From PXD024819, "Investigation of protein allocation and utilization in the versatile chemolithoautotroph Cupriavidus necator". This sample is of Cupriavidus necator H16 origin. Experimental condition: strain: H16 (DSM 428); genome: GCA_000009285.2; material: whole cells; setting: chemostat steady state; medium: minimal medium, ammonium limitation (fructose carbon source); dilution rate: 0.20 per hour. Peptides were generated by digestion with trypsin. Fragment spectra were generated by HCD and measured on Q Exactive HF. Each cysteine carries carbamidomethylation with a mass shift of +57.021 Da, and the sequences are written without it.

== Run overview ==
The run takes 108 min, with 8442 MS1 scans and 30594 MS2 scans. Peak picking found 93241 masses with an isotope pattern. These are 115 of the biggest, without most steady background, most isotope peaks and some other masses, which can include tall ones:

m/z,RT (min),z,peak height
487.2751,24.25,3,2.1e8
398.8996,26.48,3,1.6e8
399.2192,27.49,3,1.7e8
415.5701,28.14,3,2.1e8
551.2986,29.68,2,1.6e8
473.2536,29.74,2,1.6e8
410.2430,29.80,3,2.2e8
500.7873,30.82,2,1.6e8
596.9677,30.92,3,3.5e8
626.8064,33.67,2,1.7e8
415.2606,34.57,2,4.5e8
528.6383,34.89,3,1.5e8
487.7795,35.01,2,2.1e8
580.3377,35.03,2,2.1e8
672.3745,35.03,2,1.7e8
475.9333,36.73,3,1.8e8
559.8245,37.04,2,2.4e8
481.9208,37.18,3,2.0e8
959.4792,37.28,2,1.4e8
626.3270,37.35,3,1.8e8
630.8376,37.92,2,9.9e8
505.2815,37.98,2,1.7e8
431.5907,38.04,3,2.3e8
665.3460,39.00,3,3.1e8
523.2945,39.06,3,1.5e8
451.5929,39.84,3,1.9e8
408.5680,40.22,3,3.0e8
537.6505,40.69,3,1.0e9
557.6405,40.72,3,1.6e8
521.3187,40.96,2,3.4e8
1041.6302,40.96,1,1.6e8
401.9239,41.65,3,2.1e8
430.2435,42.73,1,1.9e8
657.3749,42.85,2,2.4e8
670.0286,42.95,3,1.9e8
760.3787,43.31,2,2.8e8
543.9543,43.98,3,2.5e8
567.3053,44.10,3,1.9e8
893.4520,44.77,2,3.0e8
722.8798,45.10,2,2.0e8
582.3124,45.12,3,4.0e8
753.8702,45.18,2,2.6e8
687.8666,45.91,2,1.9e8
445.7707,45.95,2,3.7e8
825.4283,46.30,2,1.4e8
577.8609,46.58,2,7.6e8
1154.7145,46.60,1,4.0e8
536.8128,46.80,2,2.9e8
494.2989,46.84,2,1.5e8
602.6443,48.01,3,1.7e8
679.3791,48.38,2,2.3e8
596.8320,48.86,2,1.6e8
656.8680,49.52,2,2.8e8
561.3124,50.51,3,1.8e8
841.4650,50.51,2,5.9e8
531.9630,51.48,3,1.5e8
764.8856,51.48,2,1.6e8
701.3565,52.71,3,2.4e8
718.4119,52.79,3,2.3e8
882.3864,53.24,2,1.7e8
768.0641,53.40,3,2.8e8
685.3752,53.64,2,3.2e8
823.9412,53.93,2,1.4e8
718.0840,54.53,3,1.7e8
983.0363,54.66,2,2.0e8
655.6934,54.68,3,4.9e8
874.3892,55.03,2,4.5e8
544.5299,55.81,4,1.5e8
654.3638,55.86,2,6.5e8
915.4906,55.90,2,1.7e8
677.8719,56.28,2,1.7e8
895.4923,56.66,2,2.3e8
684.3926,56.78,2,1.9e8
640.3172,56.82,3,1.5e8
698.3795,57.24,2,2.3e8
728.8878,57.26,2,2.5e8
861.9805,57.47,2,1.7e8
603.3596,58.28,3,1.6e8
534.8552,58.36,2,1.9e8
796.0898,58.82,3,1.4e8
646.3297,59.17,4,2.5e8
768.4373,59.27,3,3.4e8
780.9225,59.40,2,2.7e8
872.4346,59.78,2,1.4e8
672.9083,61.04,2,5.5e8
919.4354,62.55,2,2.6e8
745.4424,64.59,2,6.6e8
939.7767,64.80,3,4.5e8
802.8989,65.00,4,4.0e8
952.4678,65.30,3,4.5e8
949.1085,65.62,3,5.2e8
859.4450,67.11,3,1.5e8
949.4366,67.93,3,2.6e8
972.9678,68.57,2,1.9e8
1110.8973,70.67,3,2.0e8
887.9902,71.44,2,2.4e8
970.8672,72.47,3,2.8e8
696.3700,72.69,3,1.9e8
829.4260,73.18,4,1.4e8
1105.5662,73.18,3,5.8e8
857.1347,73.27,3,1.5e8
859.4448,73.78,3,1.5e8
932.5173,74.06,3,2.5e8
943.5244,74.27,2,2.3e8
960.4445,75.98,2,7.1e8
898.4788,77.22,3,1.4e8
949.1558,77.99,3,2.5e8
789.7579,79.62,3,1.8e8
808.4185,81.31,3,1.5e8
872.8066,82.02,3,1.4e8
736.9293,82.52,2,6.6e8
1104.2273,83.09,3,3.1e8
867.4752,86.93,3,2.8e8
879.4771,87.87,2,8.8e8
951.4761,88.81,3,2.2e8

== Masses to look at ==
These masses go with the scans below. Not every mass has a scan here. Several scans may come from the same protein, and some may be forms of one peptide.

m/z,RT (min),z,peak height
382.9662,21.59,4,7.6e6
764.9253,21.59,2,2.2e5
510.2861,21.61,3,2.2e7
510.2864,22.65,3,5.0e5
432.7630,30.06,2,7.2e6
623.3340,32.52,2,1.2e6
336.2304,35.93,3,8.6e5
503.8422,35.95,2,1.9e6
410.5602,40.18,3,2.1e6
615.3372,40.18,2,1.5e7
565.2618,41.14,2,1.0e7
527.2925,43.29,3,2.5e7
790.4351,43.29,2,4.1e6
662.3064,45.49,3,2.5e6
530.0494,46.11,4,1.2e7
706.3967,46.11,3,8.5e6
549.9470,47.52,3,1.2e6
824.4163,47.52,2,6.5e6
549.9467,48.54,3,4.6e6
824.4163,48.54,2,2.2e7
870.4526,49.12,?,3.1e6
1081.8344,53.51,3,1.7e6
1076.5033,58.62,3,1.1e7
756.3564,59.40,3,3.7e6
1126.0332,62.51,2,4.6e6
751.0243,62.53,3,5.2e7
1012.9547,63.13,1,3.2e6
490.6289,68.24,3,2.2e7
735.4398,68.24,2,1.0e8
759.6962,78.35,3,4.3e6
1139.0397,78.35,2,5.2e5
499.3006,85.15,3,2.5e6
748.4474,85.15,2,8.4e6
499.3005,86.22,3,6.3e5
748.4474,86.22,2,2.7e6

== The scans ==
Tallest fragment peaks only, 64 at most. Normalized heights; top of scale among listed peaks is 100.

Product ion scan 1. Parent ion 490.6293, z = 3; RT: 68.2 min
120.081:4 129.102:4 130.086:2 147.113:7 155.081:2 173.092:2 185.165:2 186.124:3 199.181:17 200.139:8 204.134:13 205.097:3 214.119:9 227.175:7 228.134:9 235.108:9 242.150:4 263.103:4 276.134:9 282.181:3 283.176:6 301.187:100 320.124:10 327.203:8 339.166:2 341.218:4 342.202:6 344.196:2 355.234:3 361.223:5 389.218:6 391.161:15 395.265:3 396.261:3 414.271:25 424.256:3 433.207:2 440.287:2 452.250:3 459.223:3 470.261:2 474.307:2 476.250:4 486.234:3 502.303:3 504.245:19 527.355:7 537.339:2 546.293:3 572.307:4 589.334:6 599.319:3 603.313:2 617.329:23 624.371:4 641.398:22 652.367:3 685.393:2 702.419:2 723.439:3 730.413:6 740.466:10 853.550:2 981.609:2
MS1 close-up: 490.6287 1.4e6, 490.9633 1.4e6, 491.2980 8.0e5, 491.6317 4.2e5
Identified fragments: {"120.081": "F immonium", "129.102": "y1-H2O", "130.086": "y1-NH3", "147.113": "y1", "155.081": "PG internal", "186.124": "y2-H2O", "199.181": "a2", "200.139": "NI-CO internal", "204.134": "y2", "205.097": "FG internal", "214.119": "VN internal", "227.175": "b2", "228.134": "NI internal", "235.108": "DF-CO internal", "242.150": "GAI internal", "263.103": "DF internal", "276.134": "FGA internal", "283.176": "y3-H2O", "301.187": "y3", "320.124": "DFG internal", "327.203": "IVN internal", "341.218": "NIL internal", "342.202": "b3", "389.218": "FGAI internal", "391.161": "DFGA internal", "396.261": "y4-H2O", "414.271": "y4", "433.207": "LDFG internal", "440.287": "IVNI internal", "527.355": "y5", "546.293": "b5", "589.334": "a6", "599.319": "b6-H2O", "617.329": "b6", "624.371": "y6-NH3", "641.398": "y6", "702.419": "a7", "723.439": "y7-NH3", "730.413": "b7", "740.466": "y7", "853.550": "y8", "981.609": "y10"}
Putative peptide: LLDFGAIVNILPGK (prob. 99%)
Protein: Polyribonucleotide nucleotidyltransferase (pnp, Q0KCT4)

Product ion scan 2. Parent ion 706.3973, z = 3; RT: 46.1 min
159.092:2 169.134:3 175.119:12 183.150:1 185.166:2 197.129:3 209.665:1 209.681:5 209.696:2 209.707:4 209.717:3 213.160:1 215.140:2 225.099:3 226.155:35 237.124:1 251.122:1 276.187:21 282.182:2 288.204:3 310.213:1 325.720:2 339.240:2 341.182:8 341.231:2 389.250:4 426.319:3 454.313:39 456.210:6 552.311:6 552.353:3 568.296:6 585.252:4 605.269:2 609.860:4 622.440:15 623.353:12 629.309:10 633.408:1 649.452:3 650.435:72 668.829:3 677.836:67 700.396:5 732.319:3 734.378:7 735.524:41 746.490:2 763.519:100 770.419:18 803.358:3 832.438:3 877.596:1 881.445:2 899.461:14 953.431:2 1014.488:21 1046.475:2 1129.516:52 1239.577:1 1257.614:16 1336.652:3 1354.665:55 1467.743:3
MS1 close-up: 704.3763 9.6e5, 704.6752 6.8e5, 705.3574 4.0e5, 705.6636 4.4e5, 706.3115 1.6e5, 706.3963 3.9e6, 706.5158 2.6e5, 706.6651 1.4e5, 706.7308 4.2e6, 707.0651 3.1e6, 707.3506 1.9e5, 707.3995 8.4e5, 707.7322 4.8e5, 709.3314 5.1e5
Identified fragments: {"169.134": "PV-CO internal", "175.119": "y1", "185.166": "VL-CO internal", "197.129": "PV internal", "213.160": "VL internal", "215.140": "TI internal", "226.155": "PK internal", "276.187": "b5 2+", "288.204": "y2", "310.213": "IPV internal", "325.720": "b6 2+", "339.240": "LPK internal", "341.182": "PKD internal", "341.231": "b3", "389.250": "y3", "426.319": "a4", "454.313": "b4", "456.210": "PKDD internal", "552.311": "y4", "552.353": "b10 2+", "585.252": "PKDDE internal", "609.860": "b11 2+", "622.440": "a6", "623.353": "y5", "629.309": "y10 2+", "633.408": "b6-NH3", "650.435": "b6", "668.829": "y11-H2O 2+", "677.836": "y11 2+", "700.396": "precursor-H2O 3+", "732.319": "PKDDEF internal", "734.378": "y12 2+", "735.524": "a7", "746.490": "b7-NH3", "763.519": "b7", "770.419": "y6", "832.438": "y14 2+", "881.445": "y7-H2O", "899.461": "y7", "1014.488": "y8", "1129.516": "y9", "1257.614": "y10", "1336.652": "y11-H2O", "1354.665": "y11", "1467.743": "y12"}
Putative peptide: RALIPVLPKDDEFAYTIR (prob. 99%)
Protein: Polyribonucleotide nucleotidyltransferase (pnp, Q0KCT4)

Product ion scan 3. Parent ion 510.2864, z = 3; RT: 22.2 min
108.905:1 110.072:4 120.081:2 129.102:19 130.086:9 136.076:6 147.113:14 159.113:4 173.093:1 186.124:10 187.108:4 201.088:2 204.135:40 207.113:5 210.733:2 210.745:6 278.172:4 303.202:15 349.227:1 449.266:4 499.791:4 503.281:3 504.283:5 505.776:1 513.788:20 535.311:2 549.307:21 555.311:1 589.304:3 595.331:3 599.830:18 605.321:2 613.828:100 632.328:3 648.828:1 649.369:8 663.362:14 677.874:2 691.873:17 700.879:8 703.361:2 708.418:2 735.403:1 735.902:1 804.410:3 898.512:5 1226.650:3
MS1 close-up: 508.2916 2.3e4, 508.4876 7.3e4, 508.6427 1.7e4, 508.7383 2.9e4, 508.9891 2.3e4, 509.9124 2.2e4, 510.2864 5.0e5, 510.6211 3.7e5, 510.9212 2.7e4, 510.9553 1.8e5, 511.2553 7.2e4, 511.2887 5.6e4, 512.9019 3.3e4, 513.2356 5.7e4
Identified fragments: {"129.102": "y1-H2O", "130.086": "y1-NH3", "147.113": "y1", "173.093": "TA internal", "186.124": "y2-H2O", "187.108": "y2-NH3", "201.088": "AE internal", "204.135": "y2", "278.172": "b4 2+", "303.202": "y3", "449.266": "b8 2+", "503.281": "y5", "504.283": "precursor-H2O 3+", "513.788": "b9 2+", "549.307": "b10 2+", "595.331": "b5-NH3", "613.828": "b11 2+", "632.328": "y6", "663.362": "b12 2+", "677.874": "y13-H2O 2+", "691.873": "b13 2+", "703.361": "y7", "708.418": "b6-NH3", "804.410": "y8", "1226.650": "b11"}
Putative peptide: RRIEGITAEAEVGK (prob. 99%)
Protein: Polyribonucleotide nucleotidyltransferase (pnp, Q0KCT4)

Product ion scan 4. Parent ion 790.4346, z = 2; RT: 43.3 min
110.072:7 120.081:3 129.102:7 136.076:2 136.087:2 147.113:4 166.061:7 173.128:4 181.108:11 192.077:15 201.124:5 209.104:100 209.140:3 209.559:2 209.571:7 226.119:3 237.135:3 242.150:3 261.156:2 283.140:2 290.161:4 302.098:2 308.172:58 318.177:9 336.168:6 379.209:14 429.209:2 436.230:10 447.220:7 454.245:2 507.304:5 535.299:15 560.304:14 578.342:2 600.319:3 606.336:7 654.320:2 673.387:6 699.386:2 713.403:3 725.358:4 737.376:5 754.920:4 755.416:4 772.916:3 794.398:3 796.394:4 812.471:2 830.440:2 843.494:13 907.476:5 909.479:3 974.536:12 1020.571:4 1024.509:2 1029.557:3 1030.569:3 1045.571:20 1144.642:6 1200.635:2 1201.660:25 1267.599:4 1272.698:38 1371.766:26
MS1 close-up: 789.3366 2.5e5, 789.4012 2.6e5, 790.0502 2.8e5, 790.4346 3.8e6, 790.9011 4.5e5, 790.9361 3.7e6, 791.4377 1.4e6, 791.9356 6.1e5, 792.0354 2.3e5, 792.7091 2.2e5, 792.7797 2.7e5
Identified fragments: {"110.072": "H immonium", "129.102": "y1-H2O", "147.113": "y1", "181.108": "a2", "209.104": "b2", "209.140": "HV-CO internal", "237.135": "HV internal", "261.156": "y2", "290.161": "b3-H2O", "308.172": "b3", "318.177": "y3", "379.209": "b4", "429.209": "y4-H2O", "436.230": "b5", "447.220": "y4", "454.245": "b10 2+", "507.304": "a6", "535.299": "b6", "560.304": "y5", "578.342": "a7", "606.336": "b7", "673.387": "y6", "737.376": "b8", "754.920": "y15 2+", "755.416": "y15 2+ 13C", "794.398": "b9", "843.494": "y8", "907.476": "b10", "974.536": "y9", "1020.571": "b11", "1045.571": "y10", "1144.642": "y11", "1201.660": "y12", "1272.698": "y13", "1371.766": "y14"}
Putative peptide: AHVAGVAMGLILEGNK (prob. 99%)
Protein: Polyribonucleotide nucleotidyltransferase (pnp, Q0KCT4)

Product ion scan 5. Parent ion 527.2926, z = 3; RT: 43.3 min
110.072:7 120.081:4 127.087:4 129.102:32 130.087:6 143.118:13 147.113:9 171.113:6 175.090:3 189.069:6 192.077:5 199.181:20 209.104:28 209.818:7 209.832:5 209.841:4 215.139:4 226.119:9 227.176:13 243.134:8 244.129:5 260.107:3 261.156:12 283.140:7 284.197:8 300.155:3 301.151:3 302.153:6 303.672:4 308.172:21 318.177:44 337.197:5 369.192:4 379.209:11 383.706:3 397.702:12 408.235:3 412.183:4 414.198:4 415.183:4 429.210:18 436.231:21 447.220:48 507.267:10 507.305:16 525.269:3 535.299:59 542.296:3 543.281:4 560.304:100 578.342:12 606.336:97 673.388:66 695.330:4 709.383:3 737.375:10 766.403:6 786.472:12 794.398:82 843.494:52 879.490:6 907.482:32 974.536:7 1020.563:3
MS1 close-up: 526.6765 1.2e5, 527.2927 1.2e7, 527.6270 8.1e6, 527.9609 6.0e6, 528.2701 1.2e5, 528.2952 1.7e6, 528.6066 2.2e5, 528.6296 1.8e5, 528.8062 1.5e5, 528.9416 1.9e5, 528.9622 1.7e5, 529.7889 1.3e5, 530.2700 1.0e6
The same neutral mass as scan 4, at another charge and at about the same time. Shared peaks include that scan's y1, y2, y3, y4, y5, y6, y8 and y9.
Identified fragments: {"110.072": "H immonium", "129.102": "y1-H2O", "130.087": "y1-NH3", "143.118": "VA-CO internal", "147.113": "y1", "171.113": "VA internal", "189.069": "MG internal", "199.181": "LI-CO internal", "209.104": "b2", "215.139": "LE-CO internal", "227.176": "LI internal", "243.134": "LE internal", "244.129": "y2-NH3", "260.107": "AMG internal", "261.156": "y2", "284.197": "GLI internal", "300.155": "LEG internal", "301.151": "y3-NH3", "302.153": "VAM internal", "303.672": "b7 2+", "308.172": "b3", "318.177": "y3", "337.197": "y6 2+", "369.192": "b8 2+", "379.209": "b4", "397.702": "b9 2+", "408.235": "a5", "414.198": "LEGN internal", "429.210": "y4-H2O", "436.231": "b5", "447.220": "y4", "507.305": "a6", "535.299": "b6", "542.296": "y5-H2O", "543.281": "y5-NH3", "560.304": "y5", "578.342": "a7", "606.336": "b7", "673.388": "y6", "709.383": "a8", "737.375": "b8", "766.403": "a9", "786.472": "y7", "794.398": "b9", "843.494": "y8", "879.490": "a10", "907.482": "b10", "974.536": "y9", "1020.563": "b11"}
Putative peptide: AHVAGVAMGLILEGNK (prob. 99%)
Protein: Polyribonucleotide nucleotidyltransferase (pnp, Q0KCT4)

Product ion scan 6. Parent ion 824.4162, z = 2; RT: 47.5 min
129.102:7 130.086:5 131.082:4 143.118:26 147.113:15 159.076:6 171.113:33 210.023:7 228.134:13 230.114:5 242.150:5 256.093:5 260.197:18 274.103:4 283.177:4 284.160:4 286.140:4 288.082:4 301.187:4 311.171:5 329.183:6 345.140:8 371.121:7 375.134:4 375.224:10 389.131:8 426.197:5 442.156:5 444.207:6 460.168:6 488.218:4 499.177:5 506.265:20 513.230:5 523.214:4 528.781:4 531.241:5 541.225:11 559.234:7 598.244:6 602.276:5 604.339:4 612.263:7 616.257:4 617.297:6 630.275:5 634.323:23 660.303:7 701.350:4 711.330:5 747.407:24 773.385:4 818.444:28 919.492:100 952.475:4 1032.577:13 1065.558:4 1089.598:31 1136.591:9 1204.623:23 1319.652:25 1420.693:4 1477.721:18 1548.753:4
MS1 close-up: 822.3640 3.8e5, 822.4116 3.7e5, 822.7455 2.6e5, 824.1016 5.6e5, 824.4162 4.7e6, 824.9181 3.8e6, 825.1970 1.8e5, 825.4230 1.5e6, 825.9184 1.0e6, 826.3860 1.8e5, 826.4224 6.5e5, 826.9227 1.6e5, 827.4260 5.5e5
Identified fragments: {"129.102": "y1-H2O", "130.086": "y1-NH3", "131.082": "GT-CO internal", "143.118": "a2", "147.113": "y1", "159.076": "GT internal", "171.113": "b2", "228.134": "b3", "230.114": "AGT internal", "242.150": "LQ internal", "256.093": "GTD-H2O internal", "260.197": "y2", "274.103": "GTD internal", "286.140": "N[+0.9840]GI internal", "288.082": "DN[+0.9840]G internal", "301.187": "a4", "311.171": "b4-H2O", "329.183": "b4", "345.140": "AGTD internal", "375.134": "QMD internal", "375.224": "y3", "389.131": "GTDN[+0.9840] internal", "426.197": "b5-H2O", "444.207": "b5", "488.218": "LQMD internal", "506.265": "y4", "531.241": "a6", "541.225": "b6-H2O", "559.234": "b6", "598.244": "b7-H2O", "616.257": "b7", "617.297": "y5-NH3", "634.323": "y5", "711.330": "b8-H2O", "747.407": "y6", "818.444": "y7", "919.492": "y8", "1032.577": "y9", "1089.598": "y10", "1204.623": "y11", "1319.652": "y12", "1420.693": "y13", "1477.721": "y14", "1548.753": "y15"}
Putative peptide: VAGTDN[+0.9840]GITALQMDIK (prob. 99%)
Protein: Polyribonucleotide nucleotidyltransferase (pnp, Q0KCT4)

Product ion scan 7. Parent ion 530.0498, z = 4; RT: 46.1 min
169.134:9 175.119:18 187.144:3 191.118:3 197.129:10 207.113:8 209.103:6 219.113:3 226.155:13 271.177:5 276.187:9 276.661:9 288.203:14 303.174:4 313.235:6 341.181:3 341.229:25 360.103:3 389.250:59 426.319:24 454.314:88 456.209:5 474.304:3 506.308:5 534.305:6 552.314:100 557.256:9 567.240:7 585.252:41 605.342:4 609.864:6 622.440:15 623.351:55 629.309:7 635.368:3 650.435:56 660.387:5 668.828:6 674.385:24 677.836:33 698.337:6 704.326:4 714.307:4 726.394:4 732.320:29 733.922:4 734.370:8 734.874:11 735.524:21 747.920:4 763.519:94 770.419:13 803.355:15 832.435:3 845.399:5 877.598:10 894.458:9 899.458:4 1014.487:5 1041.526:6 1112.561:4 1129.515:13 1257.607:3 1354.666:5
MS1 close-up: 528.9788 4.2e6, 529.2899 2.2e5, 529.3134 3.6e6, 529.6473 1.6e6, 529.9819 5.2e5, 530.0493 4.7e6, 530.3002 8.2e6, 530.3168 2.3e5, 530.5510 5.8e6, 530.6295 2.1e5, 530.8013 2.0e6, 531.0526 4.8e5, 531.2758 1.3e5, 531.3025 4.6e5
Same neutral mass as scan 2, at another charge and at about the same time. Shared peaks include that scan's y7, y8, y9, y10, y10 2+, y11, y11 2+ and y14 2+.
Identified fragments: {"169.134": "PV-CO internal", "175.119": "y1", "191.118": "FA-CO internal", "197.129": "PV internal", "219.113": "FA internal", "226.155": "PK internal", "271.177": "y2-NH3", "276.187": "b5 2+", "276.661": "y4 2+", "288.203": "y2", "303.174": "y5-H2O 2+", "313.235": "a3", "341.181": "PKD internal", "341.229": "b3", "360.103": "DDE internal", "389.250": "y3", "426.319": "a4", "454.314": "b4", "456.209": "PKDD internal", "534.305": "y4-H2O", "552.314": "y4", "585.252": "PKDDE internal", "605.342": "y5-H2O", "609.864": "b11 2+", "622.440": "a6", "623.351": "y5", "629.309": "y10 2+", "650.435": "b6", "668.828": "y11-H2O 2+", "674.385": "b12 2+", "677.836": "y11 2+", "732.320": "PKDDEF internal", "735.524": "a7", "747.920": "b13 2+", "763.519": "b7", "770.419": "y6", "832.435": "y14 2+", "899.458": "y7", "1014.487": "y8", "1129.515": "y9", "1257.607": "y10", "1354.666": "y11"}
Putative peptide: RALIPVLPKDDEFAYTIR (prob. 99%)
Protein: Polyribonucleotide nucleotidyltransferase (pnp, Q0KCT4)

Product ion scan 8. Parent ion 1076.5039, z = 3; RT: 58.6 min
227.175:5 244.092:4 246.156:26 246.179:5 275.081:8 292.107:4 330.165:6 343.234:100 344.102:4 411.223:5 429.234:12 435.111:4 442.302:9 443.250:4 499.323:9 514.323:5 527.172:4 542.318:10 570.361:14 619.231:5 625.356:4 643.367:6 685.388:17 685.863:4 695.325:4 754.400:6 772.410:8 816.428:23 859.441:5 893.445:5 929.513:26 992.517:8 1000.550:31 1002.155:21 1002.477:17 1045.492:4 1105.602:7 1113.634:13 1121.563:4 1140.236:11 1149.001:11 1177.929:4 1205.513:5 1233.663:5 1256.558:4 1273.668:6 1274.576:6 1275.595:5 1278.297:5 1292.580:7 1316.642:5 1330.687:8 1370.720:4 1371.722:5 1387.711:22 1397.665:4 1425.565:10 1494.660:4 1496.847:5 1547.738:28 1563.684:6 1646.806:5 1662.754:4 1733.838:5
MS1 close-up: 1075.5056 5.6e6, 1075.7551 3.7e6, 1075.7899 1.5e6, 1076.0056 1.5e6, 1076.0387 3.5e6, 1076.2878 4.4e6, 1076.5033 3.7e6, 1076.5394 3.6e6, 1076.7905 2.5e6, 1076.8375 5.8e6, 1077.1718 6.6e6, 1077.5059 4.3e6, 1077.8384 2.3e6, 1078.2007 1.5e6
Identified fragments: {"244.092": "DAG internal", "246.179": "y2", "275.081": "CGG internal", "330.165": "SEI internal", "343.234": "y3", "411.223": "b4-H2O", "429.234": "b4", "435.111": "CGGC internal", "442.302": "y4", "499.323": "y5", "514.323": "a5", "542.318": "b5", "570.361": "y6", "625.356": "b6-H2O", "643.367": "b6", "685.388": "y7", "754.400": "b7-H2O", "772.410": "b7", "816.428": "y8", "859.441": "b8", "929.513": "y9", "1000.550": "y10", "1113.634": "y11", "1273.668": "y12", "1274.576": "b13-H2O", "1292.580": "b13", "1330.687": "y13", "1387.711": "y14", "1494.660": "b15", "1547.738": "y15", "1563.684": "b16-H2O", "1646.806": "y16", "1662.754": "b17-H2O", "1733.838": "y17"}
Putative peptide: LVSEITESN[+0.9840]GSSSMASVCGGCLALMDAGVPVK (prob. 90%)
Protein: Polyribonucleotide nucleotidyltransferase (pnp, Q0KCT4)

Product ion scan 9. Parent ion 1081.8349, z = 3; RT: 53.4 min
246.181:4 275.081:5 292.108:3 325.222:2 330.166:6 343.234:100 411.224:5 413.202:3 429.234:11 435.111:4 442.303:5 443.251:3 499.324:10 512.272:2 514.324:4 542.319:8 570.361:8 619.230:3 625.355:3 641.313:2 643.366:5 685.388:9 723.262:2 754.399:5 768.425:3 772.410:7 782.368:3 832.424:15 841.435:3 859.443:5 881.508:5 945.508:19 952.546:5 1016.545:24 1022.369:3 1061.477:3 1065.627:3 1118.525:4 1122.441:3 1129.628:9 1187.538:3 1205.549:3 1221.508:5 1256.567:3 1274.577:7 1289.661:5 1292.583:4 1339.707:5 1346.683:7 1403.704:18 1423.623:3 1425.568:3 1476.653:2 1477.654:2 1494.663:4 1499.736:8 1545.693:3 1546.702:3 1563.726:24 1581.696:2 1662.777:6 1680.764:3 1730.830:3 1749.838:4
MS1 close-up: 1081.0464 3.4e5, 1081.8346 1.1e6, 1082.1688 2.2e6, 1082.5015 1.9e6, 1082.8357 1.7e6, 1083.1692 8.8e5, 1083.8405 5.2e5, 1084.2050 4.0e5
Against scan 8, the neutral mass is about 15.99 Da heavier. Shared peaks include that scan's b13, b15, y2, y3, y4, y5, y6 and y7. Moved by the same mass: scan 8's y8 to 832.424, y9 to 945.508, y10 to 1016.545, y11 to 1129.628, y12 to 1289.661.
Identified fragments: {"246.181": "y2", "275.081": "CGG internal", "325.222": "y3-H2O", "330.166": "SEI internal", "343.234": "y3", "411.224": "b4-H2O", "429.234": "b4", "435.111": "CGGC internal", "442.303": "y4", "499.324": "y5", "514.324": "a5", "542.319": "b5", "570.361": "y6", "625.355": "b6-H2O", "643.366": "b6", "685.388": "y7", "754.399": "b7-H2O", "768.425": "y8-CH4SO", "772.410": "b7", "782.368": "y15 2+", "832.424": "y8", "841.435": "b8-H2O", "859.443": "b8", "881.508": "y9-CH4SO", "945.508": "y9", "952.546": "y10-CH4SO", "1016.545": "y10", "1065.627": "y11-CH4SO", "1118.525": "b11", "1129.628": "y11", "1187.538": "b12-H2O", "1205.549": "b12", "1274.577": "b13-H2O", "1289.661": "y12", "1292.583": "b13", "1339.707": "y14-CH4SO", "1346.683": "y13", "1403.704": "y14", "1423.623": "b14", "1476.653": "b15-H2O", "1477.654": "b15-H2O 13C", "1494.663": "b15", "1499.736": "y15-CH4SO", "1546.702": "y15-NH3", "1563.726": "y15", "1581.696": "b16", "1680.764": "b17", "1749.838": "y17"}
Putative peptide: LVSEITESN[+0.9840]GSSSMASVCGGCLALM[+15.9949]DAGVPVK (prob. 95%)
Protein: Polyribonucleotide nucleotidyltransferase (pnp, Q0KCT4)

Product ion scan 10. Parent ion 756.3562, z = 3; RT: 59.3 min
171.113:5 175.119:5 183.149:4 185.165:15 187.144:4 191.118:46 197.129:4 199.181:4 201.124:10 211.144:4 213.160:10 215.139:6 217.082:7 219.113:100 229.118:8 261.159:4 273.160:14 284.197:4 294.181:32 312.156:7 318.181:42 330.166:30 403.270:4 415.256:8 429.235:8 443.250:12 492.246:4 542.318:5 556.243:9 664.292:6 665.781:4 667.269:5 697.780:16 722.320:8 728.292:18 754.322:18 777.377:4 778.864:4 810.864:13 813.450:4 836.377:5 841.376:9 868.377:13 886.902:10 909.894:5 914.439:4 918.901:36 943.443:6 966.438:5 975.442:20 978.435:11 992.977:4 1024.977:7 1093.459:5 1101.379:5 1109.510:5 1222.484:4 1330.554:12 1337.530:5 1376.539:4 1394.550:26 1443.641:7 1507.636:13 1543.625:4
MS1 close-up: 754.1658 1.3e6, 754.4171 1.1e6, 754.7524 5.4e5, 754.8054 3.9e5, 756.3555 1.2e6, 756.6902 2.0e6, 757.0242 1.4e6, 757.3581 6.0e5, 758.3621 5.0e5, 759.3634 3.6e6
Identified fragments: {"171.113": "AV internal", "185.165": "VL-CO internal", "187.144": "LT-CO internal", "191.118": "a2", "197.129": "LT-H2O internal", "201.124": "DI-CO internal", "213.160": "VL internal", "215.139": "LT internal", "217.082": "TD internal", "219.113": "b2", "229.118": "DI internal", "284.197": "AVL internal", "294.181": "y2", "312.156": "LTD-H2O internal", "318.181": "b3", "330.166": "LTD internal", "429.235": "VLTD internal", "443.250": "LTDI internal", "492.246": "y4-CH4SO", "556.243": "y4", "664.292": "y6-CH4SO", "665.781": "y12-CH4SO 2+", "697.780": "y12 2+", "722.320": "y13-CH4SO 2+", "728.292": "y6", "754.322": "y13 2+", "777.377": "y7-CH4SO", "778.864": "y14-CH4SO 2+", "810.864": "y14 2+", "836.377": "y15-CH4SO 2+", "841.376": "y7", "868.377": "y15 2+", "886.902": "y16-CH4SO 2+", "909.894": "y16-H2O 2+", "914.439": "y8-CH4SO", "918.901": "y16 2+", "943.443": "y17-CH4SO 2+", "966.438": "y17-H2O 2+", "975.442": "y17 2+", "978.435": "y8", "992.977": "y18-CH4SO 2+", "1024.977": "y18 2+", "1093.459": "y9", "1330.554": "y12-CH4SO", "1337.530": "y11", "1376.539": "y12-H2O", "1394.550": "y12", "1443.641": "y13-CH4SO", "1507.636": "y13"}
Putative peptide: FAVLTDILGDEDHLGDM[+15.9949]DFK (prob. 99%)
Protein: Polyribonucleotide nucleotidyltransferase (pnp, Q0KCT4)

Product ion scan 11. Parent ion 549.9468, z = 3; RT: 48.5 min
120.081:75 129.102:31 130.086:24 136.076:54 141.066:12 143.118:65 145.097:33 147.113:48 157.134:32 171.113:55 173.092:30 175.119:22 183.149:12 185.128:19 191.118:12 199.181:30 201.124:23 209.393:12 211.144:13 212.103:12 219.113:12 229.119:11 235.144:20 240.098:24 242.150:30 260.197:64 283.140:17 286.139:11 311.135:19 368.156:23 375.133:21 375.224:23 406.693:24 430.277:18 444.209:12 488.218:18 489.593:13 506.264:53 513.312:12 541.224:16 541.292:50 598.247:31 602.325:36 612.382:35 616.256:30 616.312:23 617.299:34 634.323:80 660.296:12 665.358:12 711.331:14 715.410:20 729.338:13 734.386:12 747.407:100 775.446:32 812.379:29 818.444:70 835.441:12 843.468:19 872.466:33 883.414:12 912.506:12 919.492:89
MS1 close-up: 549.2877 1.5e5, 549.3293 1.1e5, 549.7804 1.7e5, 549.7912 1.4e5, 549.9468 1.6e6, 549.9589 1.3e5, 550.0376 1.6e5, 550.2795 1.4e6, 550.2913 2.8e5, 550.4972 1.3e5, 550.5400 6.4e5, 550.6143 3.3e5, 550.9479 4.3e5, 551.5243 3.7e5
Same neutral mass as scan 6, in a different charge state. Shared peaks include that scan's y1, y2, y3, y4, y5, y6, y7 and y8.
Identified fragments: {"129.102": "y1-H2O", "130.086": "y1-NH3", "143.118": "a2", "145.097": "TA-CO internal", "147.113": "y1", "157.134": "AL-CO internal", "171.113": "b2", "173.092": "TA internal", "185.128": "AL internal", "201.124": "DI-CO internal", "229.119": "DI internal", "242.150": "LQ internal", "260.197": "y2", "286.139": "N[+0.9840]GI internal", "375.133": "QMD internal", "375.224": "y3", "444.209": "b5", "488.218": "LQMD internal", "506.264": "y4", "541.224": "b6-H2O", "598.247": "b7-H2O", "616.256": "b7", "616.312": "y5-H2O", "617.299": "y5-NH3", "634.323": "y5", "711.331": "b8-H2O", "729.338": "b8", "747.407": "y6", "812.379": "b9-H2O", "818.444": "y7", "883.414": "b10-H2O", "919.492": "y8"}
Putative peptide: VAGTDN[+0.9840]GITALQMDIK (prob. 95%)
Protein: Polyribonucleotide nucleotidyltransferase (pnp, Q0KCT4)

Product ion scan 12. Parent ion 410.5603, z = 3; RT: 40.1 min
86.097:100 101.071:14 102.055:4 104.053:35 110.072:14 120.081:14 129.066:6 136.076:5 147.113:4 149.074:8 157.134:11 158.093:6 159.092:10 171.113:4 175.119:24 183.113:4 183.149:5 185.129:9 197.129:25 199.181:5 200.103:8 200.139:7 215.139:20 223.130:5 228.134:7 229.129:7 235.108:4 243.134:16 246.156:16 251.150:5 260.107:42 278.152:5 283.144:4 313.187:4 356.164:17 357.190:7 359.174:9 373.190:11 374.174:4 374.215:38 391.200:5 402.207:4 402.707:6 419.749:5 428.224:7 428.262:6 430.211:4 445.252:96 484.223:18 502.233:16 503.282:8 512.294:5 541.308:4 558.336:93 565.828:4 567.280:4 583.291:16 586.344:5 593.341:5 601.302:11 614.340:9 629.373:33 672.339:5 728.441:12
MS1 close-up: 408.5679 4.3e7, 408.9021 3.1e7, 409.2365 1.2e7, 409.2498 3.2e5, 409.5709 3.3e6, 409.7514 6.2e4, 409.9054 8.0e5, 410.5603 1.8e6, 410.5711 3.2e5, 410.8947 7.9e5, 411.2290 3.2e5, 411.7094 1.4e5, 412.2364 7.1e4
Identified fragments: {"86.097": "L/I immonium", "101.071": "Q immonium", "102.055": "a1", "104.053": "M immonium", "157.134": "AL-CO internal", "158.093": "y1-NH3", "171.113": "VA internal", "175.119": "y1", "185.129": "AL internal", "200.103": "AQ internal", "200.139": "QV-CO internal", "215.139": "a2", "223.130": "y4 2+", "228.134": "QV internal", "229.129": "y2-NH3", "243.134": "b2", "246.156": "y2", "260.107": "MQ internal", "313.187": "LAQ internal", "356.164": "b3-H2O", "357.190": "y3-NH3", "359.174": "MQV internal", "373.190": "IMQ internal", "374.174": "b3", "374.215": "y3", "428.224": "y4-NH3", "430.211": "MQVA internal", "445.252": "y4", "484.223": "b4-H2O", "502.233": "b4", "541.308": "y5-NH3", "558.336": "y5", "583.291": "b5-H2O", "601.302": "b5", "629.373": "y6", "672.339": "b6", "728.441": "y7"}
Putative peptide: EIMQVALAQAR (prob. 99%)
Protein: Polyribonucleotide nucleotidyltransferase (pnp, Q0KCT4)

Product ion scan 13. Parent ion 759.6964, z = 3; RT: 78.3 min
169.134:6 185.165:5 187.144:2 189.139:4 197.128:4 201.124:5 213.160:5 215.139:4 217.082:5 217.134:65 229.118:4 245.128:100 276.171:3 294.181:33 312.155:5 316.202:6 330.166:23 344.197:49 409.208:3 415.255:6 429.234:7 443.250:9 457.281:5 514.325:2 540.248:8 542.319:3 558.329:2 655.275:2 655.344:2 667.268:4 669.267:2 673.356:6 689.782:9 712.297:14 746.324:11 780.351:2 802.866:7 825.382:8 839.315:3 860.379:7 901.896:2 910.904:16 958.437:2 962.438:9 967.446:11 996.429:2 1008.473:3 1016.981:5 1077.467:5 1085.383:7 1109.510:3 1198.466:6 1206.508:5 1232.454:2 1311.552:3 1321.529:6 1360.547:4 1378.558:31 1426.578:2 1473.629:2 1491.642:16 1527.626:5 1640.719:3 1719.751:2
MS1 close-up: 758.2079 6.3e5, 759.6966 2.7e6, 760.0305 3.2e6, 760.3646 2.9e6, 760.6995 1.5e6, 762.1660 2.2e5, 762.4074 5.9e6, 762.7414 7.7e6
Identified fragments: {"185.165": "VL-CO internal", "187.144": "LT-CO internal", "197.128": "LT-H2O internal", "201.124": "DI-CO internal", "213.160": "VL internal", "215.139": "LT internal", "217.082": "TD internal", "217.134": "a2", "229.118": "DI internal", "245.128": "b2", "276.171": "y2-H2O", "294.181": "y2", "312.155": "LTD-H2O internal", "316.202": "a3", "330.166": "LTD internal", "344.197": "b3", "409.208": "y3", "429.234": "VLTD internal", "443.250": "LTDI internal", "457.281": "b4", "540.248": "y4", "558.329": "b5", "655.275": "y5", "655.344": "b6-H2O", "673.356": "b6", "689.782": "y12 2+", "712.297": "y6", "746.324": "y13 2+", "802.866": "y14 2+", "825.382": "y7", "860.379": "y15 2+", "901.896": "y16-H2O 2+", "910.904": "y16 2+", "958.437": "y17-H2O 2+", "962.438": "y8", "967.446": "y17 2+", "1008.473": "y18-NH3 2+", "1016.981": "y18 2+", "1077.467": "y9", "1206.508": "y10", "1321.529": "y11", "1360.547": "y12-H2O", "1378.558": "y12", "1473.629": "y13-H2O", "1491.642": "y13", "1719.751": "y15"}
Putative peptide: [+26.0157]-FAVLTDILGDEDHLGDMDFK (prob. 85%)
Protein: Polyribonucleotide nucleotidyltransferase (pnp, Q0KCT4)

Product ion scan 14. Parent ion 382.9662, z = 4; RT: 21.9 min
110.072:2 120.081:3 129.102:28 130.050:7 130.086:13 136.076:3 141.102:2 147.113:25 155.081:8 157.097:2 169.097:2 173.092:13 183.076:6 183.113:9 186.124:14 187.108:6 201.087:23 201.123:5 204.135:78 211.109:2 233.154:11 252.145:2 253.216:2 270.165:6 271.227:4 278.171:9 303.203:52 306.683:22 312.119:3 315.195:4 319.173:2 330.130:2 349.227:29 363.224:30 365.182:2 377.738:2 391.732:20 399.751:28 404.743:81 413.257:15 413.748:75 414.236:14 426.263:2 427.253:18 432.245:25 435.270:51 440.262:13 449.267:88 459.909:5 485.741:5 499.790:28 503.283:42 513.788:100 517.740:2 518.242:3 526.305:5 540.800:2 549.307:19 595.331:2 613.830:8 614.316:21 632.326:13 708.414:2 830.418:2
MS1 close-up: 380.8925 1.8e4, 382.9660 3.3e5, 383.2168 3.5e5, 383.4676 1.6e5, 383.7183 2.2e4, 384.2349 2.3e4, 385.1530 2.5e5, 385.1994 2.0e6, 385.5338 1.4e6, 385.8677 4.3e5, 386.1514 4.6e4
The same neutral mass as scan 3, at another charge and at about the same time. Recurring here: that scan's b9 2+, b10 2+, b11 2+, y1, y2, y3, y5 and y6.
Identified fragments: {"129.102": "y1-H2O", "130.086": "y1-NH3", "147.113": "y1", "155.081": "TA-H2O internal", "157.097": "VG internal", "173.092": "TA internal", "183.076": "AE-H2O internal", "186.124": "y2-H2O", "187.108": "y2-NH3", "201.087": "AE internal", "204.135": "y2", "252.145": "y5 2+", "278.171": "b4 2+", "303.203": "y3", "306.683": "b5 2+", "312.119": "EAE-H2O internal", "330.130": "EAE internal", "363.224": "b6 2+", "404.743": "b7-H2O 2+", "413.748": "b7 2+", "414.236": "y4-H2O", "432.245": "y4", "440.262": "b8-H2O 2+", "449.267": "b8 2+", "503.283": "y5", "513.788": "b9 2+", "549.307": "b10 2+", "595.331": "b5-NH3", "613.830": "b11 2+", "614.316": "y6-H2O", "632.326": "y6", "708.414": "b6-NH3"}
Putative peptide: RRIEGITAEAEVGK (prob. 99%)
Protein: Polyribonucleotide nucleotidyltransferase (pnp, Q0KCT4)

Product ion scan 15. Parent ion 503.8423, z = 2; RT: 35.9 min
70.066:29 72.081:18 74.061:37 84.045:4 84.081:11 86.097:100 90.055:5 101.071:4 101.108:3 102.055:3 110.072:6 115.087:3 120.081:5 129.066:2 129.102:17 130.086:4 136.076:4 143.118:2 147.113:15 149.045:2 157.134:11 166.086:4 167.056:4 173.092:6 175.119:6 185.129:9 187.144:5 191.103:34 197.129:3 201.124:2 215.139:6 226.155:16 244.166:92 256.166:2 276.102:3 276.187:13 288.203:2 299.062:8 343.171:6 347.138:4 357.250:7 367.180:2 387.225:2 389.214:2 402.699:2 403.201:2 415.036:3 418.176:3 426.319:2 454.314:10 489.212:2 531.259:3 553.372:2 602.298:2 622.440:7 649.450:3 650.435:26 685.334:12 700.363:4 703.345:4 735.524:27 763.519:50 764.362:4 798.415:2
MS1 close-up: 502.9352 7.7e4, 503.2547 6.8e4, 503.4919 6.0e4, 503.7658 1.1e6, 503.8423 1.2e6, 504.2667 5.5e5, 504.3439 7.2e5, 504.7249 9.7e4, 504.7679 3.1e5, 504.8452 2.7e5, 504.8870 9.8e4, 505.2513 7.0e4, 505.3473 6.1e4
Against scan 2, this peptide measures about 1110.50 Da lighter. Recurring here: scan 2's b4, b5 2+, b6 and b7. Moved by the same mass: that scan's y10 to 147.113 (y1 here), y11 to 244.166 (y2 here), y12 to 357.250 (y3 here).
Identified fragments: {"70.066": "P immonium", "72.081": "V immonium", "84.081": "K-NH3 immonium", "86.097": "L/I immonium", "101.108": "K immonium", "129.102": "y1-H2O", "130.086": "y1-NH3", "147.113": "y1", "197.129": "PV internal", "226.155": "y2-H2O", "244.166": "y2", "276.187": "b5 2+", "357.250": "y3", "426.319": "a4", "454.314": "b4", "553.372": "y5", "622.440": "a6", "650.435": "b6", "735.524": "a7", "763.519": "b7"}
Putative peptide: RALIPVLPK (prob. 99%)
Protein: Polyribonucleotide nucleotidyltransferase (pnp, Q0KCT4)
Apparently also in the isolation window: LAAM[+15.9949]QATLTA (2+), giving y1 90.055, b2 185.129, y2 191.103, b3 256.166, b4 403.201, b5 531.259, b6 602.298, b7 703.345

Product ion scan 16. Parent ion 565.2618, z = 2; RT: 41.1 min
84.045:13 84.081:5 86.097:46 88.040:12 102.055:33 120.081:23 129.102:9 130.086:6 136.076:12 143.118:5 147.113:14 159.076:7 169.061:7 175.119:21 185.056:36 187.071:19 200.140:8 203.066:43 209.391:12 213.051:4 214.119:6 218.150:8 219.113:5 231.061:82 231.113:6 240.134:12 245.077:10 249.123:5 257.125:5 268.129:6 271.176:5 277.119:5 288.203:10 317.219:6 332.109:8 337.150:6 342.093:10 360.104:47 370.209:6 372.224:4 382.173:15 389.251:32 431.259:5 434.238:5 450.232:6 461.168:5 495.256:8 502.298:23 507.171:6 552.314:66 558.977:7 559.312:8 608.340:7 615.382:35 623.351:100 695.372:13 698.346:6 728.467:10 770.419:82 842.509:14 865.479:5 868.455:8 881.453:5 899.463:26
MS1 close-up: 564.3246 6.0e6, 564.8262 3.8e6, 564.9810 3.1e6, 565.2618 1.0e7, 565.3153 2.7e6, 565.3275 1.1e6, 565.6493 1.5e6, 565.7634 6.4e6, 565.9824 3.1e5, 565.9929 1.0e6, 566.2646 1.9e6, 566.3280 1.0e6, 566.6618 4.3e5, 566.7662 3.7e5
Against scan 2, this peptide measures about 987.66 Da lighter. Shared peaks include scan 2's y1, y2, y3, y4, y5, y6 and y7.
Identified fragments: {"84.045": "E-H2O immonium", "86.097": "L/I immonium", "88.040": "a1", "102.055": "E immonium", "120.081": "F immonium", "136.076": "Y immonium", "175.119": "y1", "203.066": "a2", "213.051": "b2-H2O", "219.113": "FA internal", "231.061": "b2", "245.077": "DE internal", "249.123": "EF-CO internal", "271.176": "y2-NH3", "277.119": "EF internal", "288.203": "y2", "332.109": "a3", "342.093": "b3-H2O", "360.104": "b3", "372.224": "y3-NH3", "382.173": "FAY internal", "389.251": "y3", "450.232": "y7 2+", "507.171": "b4", "552.314": "y4", "623.351": "y5", "770.419": "y6", "881.453": "y7-H2O", "899.463": "y7"}
Putative peptide: DDEFAYTIR (prob. 99%)
Protein: Polyribonucleotide nucleotidyltransferase (pnp, Q0KCT4)

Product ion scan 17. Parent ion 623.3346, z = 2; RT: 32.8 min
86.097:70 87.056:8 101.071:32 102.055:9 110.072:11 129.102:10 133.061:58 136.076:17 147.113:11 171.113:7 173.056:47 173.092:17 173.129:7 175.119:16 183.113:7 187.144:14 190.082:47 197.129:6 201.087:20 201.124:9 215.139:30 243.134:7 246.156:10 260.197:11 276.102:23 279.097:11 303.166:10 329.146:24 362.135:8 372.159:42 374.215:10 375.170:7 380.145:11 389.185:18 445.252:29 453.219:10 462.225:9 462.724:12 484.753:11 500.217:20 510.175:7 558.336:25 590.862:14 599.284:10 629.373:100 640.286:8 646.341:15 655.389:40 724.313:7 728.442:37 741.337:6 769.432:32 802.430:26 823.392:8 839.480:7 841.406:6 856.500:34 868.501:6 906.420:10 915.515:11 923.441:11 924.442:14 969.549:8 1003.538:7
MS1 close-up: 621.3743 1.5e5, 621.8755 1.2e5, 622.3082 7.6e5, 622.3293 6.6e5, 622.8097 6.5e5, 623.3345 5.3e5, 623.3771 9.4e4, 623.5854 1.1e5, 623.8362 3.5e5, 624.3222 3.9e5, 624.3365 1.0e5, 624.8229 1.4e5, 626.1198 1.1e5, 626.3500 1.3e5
Against scan 12, the neutral mass is about 16.00 Da heavier. Recurring here: that scan's b2, y1, y2, y3, y4, y5, y6 and y7.
Identified fragments: {"86.097": "L/I immonium", "101.071": "Q immonium", "102.055": "a1", "175.119": "y1", "215.139": "a2", "243.134": "b2", "246.156": "y2", "372.159": "b3-H2O", "374.215": "y3", "375.170": "M[+15.9949]QV internal", "389.185": "IM[+15.9949]Q internal", "445.252": "y4", "500.217": "b4-H2O", "558.336": "y5", "599.284": "b5-H2O", "629.373": "y6", "728.442": "y7", "839.480": "y8-NH3", "856.500": "y8", "1003.538": "y9"}
Putative peptide: EIM[+15.9949]QVALAQAR (prob. 99%)
Protein: Polyribonucleotide nucleotidyltransferase (pnp, Q0KCT4)

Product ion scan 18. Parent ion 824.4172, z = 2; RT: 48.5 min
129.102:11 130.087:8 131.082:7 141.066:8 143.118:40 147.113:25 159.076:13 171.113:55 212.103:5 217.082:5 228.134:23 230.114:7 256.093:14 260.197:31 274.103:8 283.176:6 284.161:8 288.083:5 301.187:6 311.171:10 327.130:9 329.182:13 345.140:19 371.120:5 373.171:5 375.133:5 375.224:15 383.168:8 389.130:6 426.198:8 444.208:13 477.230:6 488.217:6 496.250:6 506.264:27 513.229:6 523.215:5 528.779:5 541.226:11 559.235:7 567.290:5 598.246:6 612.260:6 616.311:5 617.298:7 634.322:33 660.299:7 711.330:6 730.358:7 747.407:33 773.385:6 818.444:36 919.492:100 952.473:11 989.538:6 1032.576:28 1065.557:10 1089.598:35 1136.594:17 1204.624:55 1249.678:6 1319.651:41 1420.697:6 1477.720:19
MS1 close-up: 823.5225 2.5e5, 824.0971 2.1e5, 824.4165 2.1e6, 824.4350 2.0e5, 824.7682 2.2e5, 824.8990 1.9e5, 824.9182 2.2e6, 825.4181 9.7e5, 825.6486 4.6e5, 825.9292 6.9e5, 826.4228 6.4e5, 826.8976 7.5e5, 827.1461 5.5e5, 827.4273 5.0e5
Same neutral mass as scan 11, in a different charge state and at about the same time. Recurring here: scan 11's y1, y2, y3, y4, y5, y6, y7 and y8.
Identified fragments: {"129.102": "y1-H2O", "130.087": "y1-NH3", "131.082": "GT-CO internal", "141.066": "GT-H2O internal", "143.118": "a2", "147.113": "y1", "159.076": "GT internal", "171.113": "b2", "212.103": "AGT-H2O internal", "217.082": "TD internal", "228.134": "b3", "230.114": "AGT internal", "256.093": "GTD-H2O internal", "260.197": "y2", "274.103": "GTD internal", "288.083": "DN[+0.9840]G internal", "301.187": "a4", "311.171": "b4-H2O", "329.182": "b4", "345.140": "AGTD internal", "375.133": "QMD internal", "375.224": "y3", "389.130": "GTDN[+0.9840] internal", "426.198": "b5-H2O", "444.208": "b5", "488.217": "LQMD internal", "506.264": "y4", "541.226": "b6-H2O", "559.235": "b6", "598.246": "b7-H2O", "616.311": "y5-H2O", "617.298": "y5-NH3", "634.322": "y5", "711.330": "b8-H2O", "730.358": "y14-H2O 2+", "747.407": "y6", "818.444": "y7", "919.492": "y8", "1032.576": "y9", "1089.598": "y10", "1204.624": "y11", "1319.651": "y12", "1420.697": "y13", "1477.720": "y14"}
Putative peptide: VAGTDN[+0.9840]GITALQMDIK (prob. 99%)
Protein: Polyribonucleotide nucleotidyltransferase (pnp, Q0KCT4)

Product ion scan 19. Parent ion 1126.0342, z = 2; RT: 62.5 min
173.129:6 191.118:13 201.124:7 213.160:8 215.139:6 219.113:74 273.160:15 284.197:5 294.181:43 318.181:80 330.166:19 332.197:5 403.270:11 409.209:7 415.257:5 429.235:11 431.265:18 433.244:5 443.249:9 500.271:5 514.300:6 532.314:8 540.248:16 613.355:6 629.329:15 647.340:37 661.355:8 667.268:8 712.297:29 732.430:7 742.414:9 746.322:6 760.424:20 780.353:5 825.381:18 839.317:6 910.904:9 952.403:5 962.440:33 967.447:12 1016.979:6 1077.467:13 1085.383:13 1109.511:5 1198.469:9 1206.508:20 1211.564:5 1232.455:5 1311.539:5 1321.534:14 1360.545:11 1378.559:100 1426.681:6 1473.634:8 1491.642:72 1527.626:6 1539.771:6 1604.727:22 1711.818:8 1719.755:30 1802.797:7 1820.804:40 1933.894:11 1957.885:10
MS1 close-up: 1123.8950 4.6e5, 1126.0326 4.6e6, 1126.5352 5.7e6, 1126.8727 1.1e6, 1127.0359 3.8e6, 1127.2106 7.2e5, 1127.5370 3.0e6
Against scan 10, the neutral mass is about 15.99 Da lighter. The peaks in common include that scan's b2, b3 and y2. Moved by the same mass: scan 10's y4 to 540.248, y6 to 712.297, y7 to 825.381, y8 to 962.440, y9 to 1077.467.
Identified fragments: {"191.118": "a2", "213.160": "VL internal", "215.139": "LT internal", "219.113": "b2", "284.197": "AVL internal", "294.181": "y2", "318.181": "b3", "330.166": "LTD internal", "403.270": "a4", "409.209": "y3", "429.235": "VLTD internal", "431.265": "b4", "443.249": "LTDI internal", "514.300": "b5-H2O", "532.314": "b5", "540.248": "y4", "629.329": "b6-H2O", "647.340": "b6", "712.297": "y6", "732.430": "a7", "742.414": "b7-H2O", "746.322": "y13 2+", "760.424": "b7", "825.381": "y7", "910.904": "y16 2+", "962.440": "y8", "967.447": "y17 2+", "1016.979": "y18 2+", "1077.467": "y9", "1206.508": "y10", "1321.534": "y11", "1360.545": "y12-H2O", "1378.559": "y12", "1426.681": "b13", "1473.634": "y13-H2O", "1491.642": "y13", "1539.771": "b14", "1604.727": "y14", "1711.818": "b16", "1719.755": "y15", "1802.797": "y16-H2O", "1820.804": "y16", "1933.894": "y17", "1957.885": "b18"}
Putative peptide: FAVLTDILGDEDHLGDMDFK (prob. 99%)
Protein: Polyribonucleotide nucleotidyltransferase (pnp, Q0KCT4)

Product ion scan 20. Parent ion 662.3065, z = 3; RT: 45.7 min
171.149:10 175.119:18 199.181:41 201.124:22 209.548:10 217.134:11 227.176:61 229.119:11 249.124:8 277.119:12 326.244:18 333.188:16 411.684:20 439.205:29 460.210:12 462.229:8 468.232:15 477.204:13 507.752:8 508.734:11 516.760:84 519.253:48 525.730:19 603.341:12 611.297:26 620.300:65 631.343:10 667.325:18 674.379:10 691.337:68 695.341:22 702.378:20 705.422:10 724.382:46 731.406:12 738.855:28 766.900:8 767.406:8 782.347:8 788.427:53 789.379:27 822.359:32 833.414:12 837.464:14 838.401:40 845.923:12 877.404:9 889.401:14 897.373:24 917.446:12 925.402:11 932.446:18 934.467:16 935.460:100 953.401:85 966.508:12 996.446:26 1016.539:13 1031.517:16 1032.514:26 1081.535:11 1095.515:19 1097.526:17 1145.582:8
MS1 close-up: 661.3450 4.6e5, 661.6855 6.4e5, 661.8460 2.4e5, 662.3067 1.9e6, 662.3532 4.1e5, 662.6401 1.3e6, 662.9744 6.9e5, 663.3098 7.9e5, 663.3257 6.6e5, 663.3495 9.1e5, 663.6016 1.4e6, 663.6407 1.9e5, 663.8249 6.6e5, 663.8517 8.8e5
Identified fragments: {"175.119": "y1", "333.188": "y3", "411.684": "b6 2+", "462.229": "y4", "468.232": "y9 2+", "477.204": "b7 2+", "507.752": "y10-H2O 2+", "516.760": "y10 2+", "519.253": "y5", "525.730": "b8 2+", "620.300": "y6", "691.337": "y7", "822.359": "b6", "838.401": "y8", "889.401": "b7-CH4SO", "917.446": "y9-H2O", "925.402": "a7", "935.460": "y9", "953.401": "b7", "1032.514": "y10"}
Putative peptide: FM[+15.9949]LHYNMPPFATGETGR (prob. 98%)
Protein: Polyribonucleotide nucleotidyltransferase (pnp, Q0KCT4)
Apparently also in the isolation window: HLGATMIIENLGGAGGTIGAK (3+), giving b6 611.297, y8 674.379, b7 724.382, y9 731.406, y10 788.427, b8 837.464, b9 966.508

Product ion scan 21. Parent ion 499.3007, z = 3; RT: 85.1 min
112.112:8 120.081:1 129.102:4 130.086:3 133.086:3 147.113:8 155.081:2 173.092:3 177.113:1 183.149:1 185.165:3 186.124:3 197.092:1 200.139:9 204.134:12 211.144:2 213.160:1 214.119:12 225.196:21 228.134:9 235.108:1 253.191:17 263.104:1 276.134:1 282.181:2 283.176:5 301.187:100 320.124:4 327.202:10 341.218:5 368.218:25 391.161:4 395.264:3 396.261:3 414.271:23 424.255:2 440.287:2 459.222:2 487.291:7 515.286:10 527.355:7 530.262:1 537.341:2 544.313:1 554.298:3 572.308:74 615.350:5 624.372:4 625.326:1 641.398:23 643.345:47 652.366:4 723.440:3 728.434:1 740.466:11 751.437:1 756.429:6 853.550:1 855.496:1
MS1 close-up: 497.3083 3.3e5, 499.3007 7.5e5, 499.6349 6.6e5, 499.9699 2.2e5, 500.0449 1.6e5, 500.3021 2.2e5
Compared with scan 1, this peptide measures about 26.01 Da heavier. The peaks in common include that scan's y1, y2, y3, y4, y5, y6, y7 and y8. Shifted by that mass: that scan's b2 to 253.191, b3 to 368.218, b5 to 572.308, b6 to 643.345, b7 to 756.429.
Identified fragments: {"112.112": "a1", "120.081": "F immonium", "129.102": "y1-H2O", "130.086": "y1-NH3", "147.113": "y1", "155.081": "PG internal", "183.149": "LP-CO internal", "185.165": "IV-CO internal", "186.124": "y2-H2O", "200.139": "NI-CO internal", "204.134": "y2", "211.144": "LP internal", "213.160": "IV internal", "214.119": "VN internal", "225.196": "a2", "228.134": "NI internal", "235.108": "DF-CO internal", "253.191": "b2", "263.104": "DF internal", "276.134": "FGA internal", "283.176": "y3-H2O", "301.187": "y3", "320.124": "DFG internal", "327.202": "IVN internal", "341.218": "NIL internal", "368.218": "b3", "391.161": "DFGA internal", "396.261": "y4-H2O", "414.271": "y4", "440.287": "IVNI internal", "487.291": "a4", "515.286": "b4", "527.355": "y5", "544.313": "a5", "554.298": "b5-H2O", "572.308": "b5", "615.350": "a6", "624.372": "y6-NH3", "641.398": "y6", "643.345": "b6", "723.440": "y7-NH3", "728.434": "a7", "740.466": "y7", "756.429": "b7", "853.550": "y8", "855.496": "b8"}
Putative peptide: [+26.0157]-LLDFGAIVNILPGK (prob. 90%)
Protein: Polyribonucleotide nucleotidyltransferase (pnp, Q0KCT4)

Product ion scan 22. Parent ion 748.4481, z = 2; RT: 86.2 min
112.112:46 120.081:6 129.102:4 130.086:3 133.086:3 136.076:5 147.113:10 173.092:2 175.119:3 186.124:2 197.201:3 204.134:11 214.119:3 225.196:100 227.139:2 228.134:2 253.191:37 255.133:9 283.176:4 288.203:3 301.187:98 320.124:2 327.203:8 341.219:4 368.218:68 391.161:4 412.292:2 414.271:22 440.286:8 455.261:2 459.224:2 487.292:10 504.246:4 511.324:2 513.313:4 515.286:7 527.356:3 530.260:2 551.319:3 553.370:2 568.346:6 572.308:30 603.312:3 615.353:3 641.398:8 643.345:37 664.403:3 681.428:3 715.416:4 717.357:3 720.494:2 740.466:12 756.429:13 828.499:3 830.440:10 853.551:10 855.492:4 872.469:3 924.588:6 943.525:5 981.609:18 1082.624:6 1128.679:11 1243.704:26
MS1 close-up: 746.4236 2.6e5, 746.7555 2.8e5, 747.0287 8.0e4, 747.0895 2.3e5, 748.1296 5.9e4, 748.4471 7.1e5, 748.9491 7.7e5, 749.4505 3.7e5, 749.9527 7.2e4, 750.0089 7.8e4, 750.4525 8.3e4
Same neutral mass as scan 21, at another charge. Shared peaks include scan 21's y1, y2, y3, y4, y5, y6, y7 and y8.
Identified fragments: {"112.112": "a1", "120.081": "F immonium", "129.102": "y1-H2O", "130.086": "y1-NH3", "147.113": "y1", "186.124": "y2-H2O", "204.134": "y2", "214.119": "VN internal", "225.196": "a2", "228.134": "NI internal", "253.191": "b2", "283.176": "y3-H2O", "301.187": "y3", "320.124": "DFG internal", "327.203": "IVN internal", "341.219": "NIL internal", "368.218": "b3", "391.161": "DFGA internal", "414.271": "y4", "440.286": "IVNI internal", "487.292": "a4", "515.286": "b4", "527.356": "y5", "572.308": "b5", "615.353": "a6", "641.398": "y6", "643.345": "b6", "740.466": "y7", "756.429": "b7", "853.551": "y8", "855.492": "b8", "924.588": "y9", "981.609": "y10", "1082.624": "b10", "1128.679": "y11", "1243.704": "y12"}
Putative peptide: [+26.0157]-LLDFGAIVNILPGK (prob. 90%)
Protein: Polyribonucleotide nucleotidyltransferase (pnp, Q0KCT4)

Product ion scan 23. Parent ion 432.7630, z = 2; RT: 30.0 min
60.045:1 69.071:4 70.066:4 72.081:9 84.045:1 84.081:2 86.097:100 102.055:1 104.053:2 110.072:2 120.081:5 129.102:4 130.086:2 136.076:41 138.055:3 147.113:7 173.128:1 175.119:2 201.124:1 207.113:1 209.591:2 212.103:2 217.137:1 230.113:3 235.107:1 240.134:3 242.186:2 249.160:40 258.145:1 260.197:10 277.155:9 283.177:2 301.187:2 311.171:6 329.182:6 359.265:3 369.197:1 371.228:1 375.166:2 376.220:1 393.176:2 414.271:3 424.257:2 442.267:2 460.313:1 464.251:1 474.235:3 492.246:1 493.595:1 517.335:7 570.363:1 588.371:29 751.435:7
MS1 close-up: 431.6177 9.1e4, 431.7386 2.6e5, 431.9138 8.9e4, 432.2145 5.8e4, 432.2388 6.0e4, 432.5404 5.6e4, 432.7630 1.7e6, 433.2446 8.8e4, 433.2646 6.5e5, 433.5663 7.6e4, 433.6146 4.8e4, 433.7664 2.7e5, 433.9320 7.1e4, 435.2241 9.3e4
Identified fragments: {"72.081": "V immonium", "84.081": "K-NH3 immonium", "86.097": "L/I immonium", "129.102": "y1-H2O", "130.086": "y1-NH3", "136.076": "Y immonium", "147.113": "y1", "173.128": "TV-CO internal", "201.124": "TV internal", "207.113": "YA-CO internal", "212.103": "AGT-H2O internal", "230.113": "AGT internal", "235.107": "YA internal", "240.134": "GTV-H2O internal", "242.186": "y2-H2O", "249.160": "a2", "258.145": "GTV internal", "260.197": "y2", "277.155": "b2", "329.182": "AGTV internal", "359.265": "y3", "371.228": "GTVL internal", "376.220": "y7 2+", "393.176": "YAGT internal", "460.313": "y4", "517.335": "y5", "570.363": "y6-H2O", "588.371": "y6", "751.435": "y7"}
Putative peptide: IYAGTVLK (prob. 99%)
Protein: Polyribonucleotide nucleotidyltransferase (pnp, Q0KCT4)

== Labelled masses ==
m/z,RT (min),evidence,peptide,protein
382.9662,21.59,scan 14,RRIEGITAEAEVGK,pnp
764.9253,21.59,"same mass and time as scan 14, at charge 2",RRIEGITAEAEVGK,pnp
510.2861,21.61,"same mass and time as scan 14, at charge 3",RRIEGITAEAEVGK,pnp
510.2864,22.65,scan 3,RRIEGITAEAEVGK,pnp
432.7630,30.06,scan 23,IYAGTVLK,pnp
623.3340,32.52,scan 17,EIM[+15.9949]QVALAQAR,pnp
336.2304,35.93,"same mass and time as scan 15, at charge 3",RALIPVLPK,pnp
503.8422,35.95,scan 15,RALIPVLPK,pnp
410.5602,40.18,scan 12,EIMQVALAQAR,pnp
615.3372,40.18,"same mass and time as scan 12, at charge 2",EIMQVALAQAR,pnp
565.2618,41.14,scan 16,DDEFAYTIR,pnp
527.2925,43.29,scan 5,AHVAGVAMGLILEGNK,pnp
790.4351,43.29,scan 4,AHVAGVAMGLILEGNK,pnp
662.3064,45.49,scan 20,FM[+15.9949]LHYNMPPFATGETGR,pnp
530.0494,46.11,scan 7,RALIPVLPKDDEFAYTIR,pnp
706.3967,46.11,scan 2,RALIPVLPKDDEFAYTIR,pnp
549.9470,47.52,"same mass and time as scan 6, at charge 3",VAGTDN[+0.9840]GITALQMDIK,pnp
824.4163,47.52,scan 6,VAGTDN[+0.9840]GITALQMDIK,pnp
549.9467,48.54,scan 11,VAGTDN[+0.9840]GITALQMDIK,pnp
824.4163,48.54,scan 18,VAGTDN[+0.9840]GITALQMDIK,pnp
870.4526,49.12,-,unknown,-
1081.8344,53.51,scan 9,LVSEITESN[+0.9840]GSSSMASVCGGCLALM[+15.9949]DAGVPVK,pnp
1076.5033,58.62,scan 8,LVSEITESN[+0.9840]GSSSMASVCGGCLALMDAGVPVK,pnp
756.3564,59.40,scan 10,FAVLTDILGDEDHLGDM[+15.9949]DFK,pnp
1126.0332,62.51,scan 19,FAVLTDILGDEDHLGDMDFK,pnp
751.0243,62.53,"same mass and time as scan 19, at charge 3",FAVLTDILGDEDHLGDMDFK,pnp
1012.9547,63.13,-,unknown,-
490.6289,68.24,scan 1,LLDFGAIVNILPGK,pnp
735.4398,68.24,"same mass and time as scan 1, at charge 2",LLDFGAIVNILPGK,pnp
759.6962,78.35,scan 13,[+26.0157]-FAVLTDILGDEDHLGDMDFK,pnp
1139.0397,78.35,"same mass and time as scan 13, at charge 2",[+26.0157]-FAVLTDILGDEDHLGDMDFK,pnp
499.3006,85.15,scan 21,[+26.0157]-LLDFGAIVNILPGK,pnp
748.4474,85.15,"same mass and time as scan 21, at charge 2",[+26.0157]-LLDFGAIVNILPGK,pnp
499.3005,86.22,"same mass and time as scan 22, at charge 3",[+26.0157]-LLDFGAIVNILPGK,pnp
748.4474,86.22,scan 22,[+26.0157]-LLDFGAIVNILPGK,pnp

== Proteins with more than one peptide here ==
- Scans 1, 2, 3, 4, 5, 6, 7, 8, 9, 10, 11, 12, 13, 14, 15, 16, 17, 18, 19, 20, 21, 22 and 23: 12 peptides of Polyribonucleotide nucleotidyltransferase (pnp, Q0KCT4). These scans cover residues 378-394, 411-512, 519-529 and 612-647 of its 723 residues.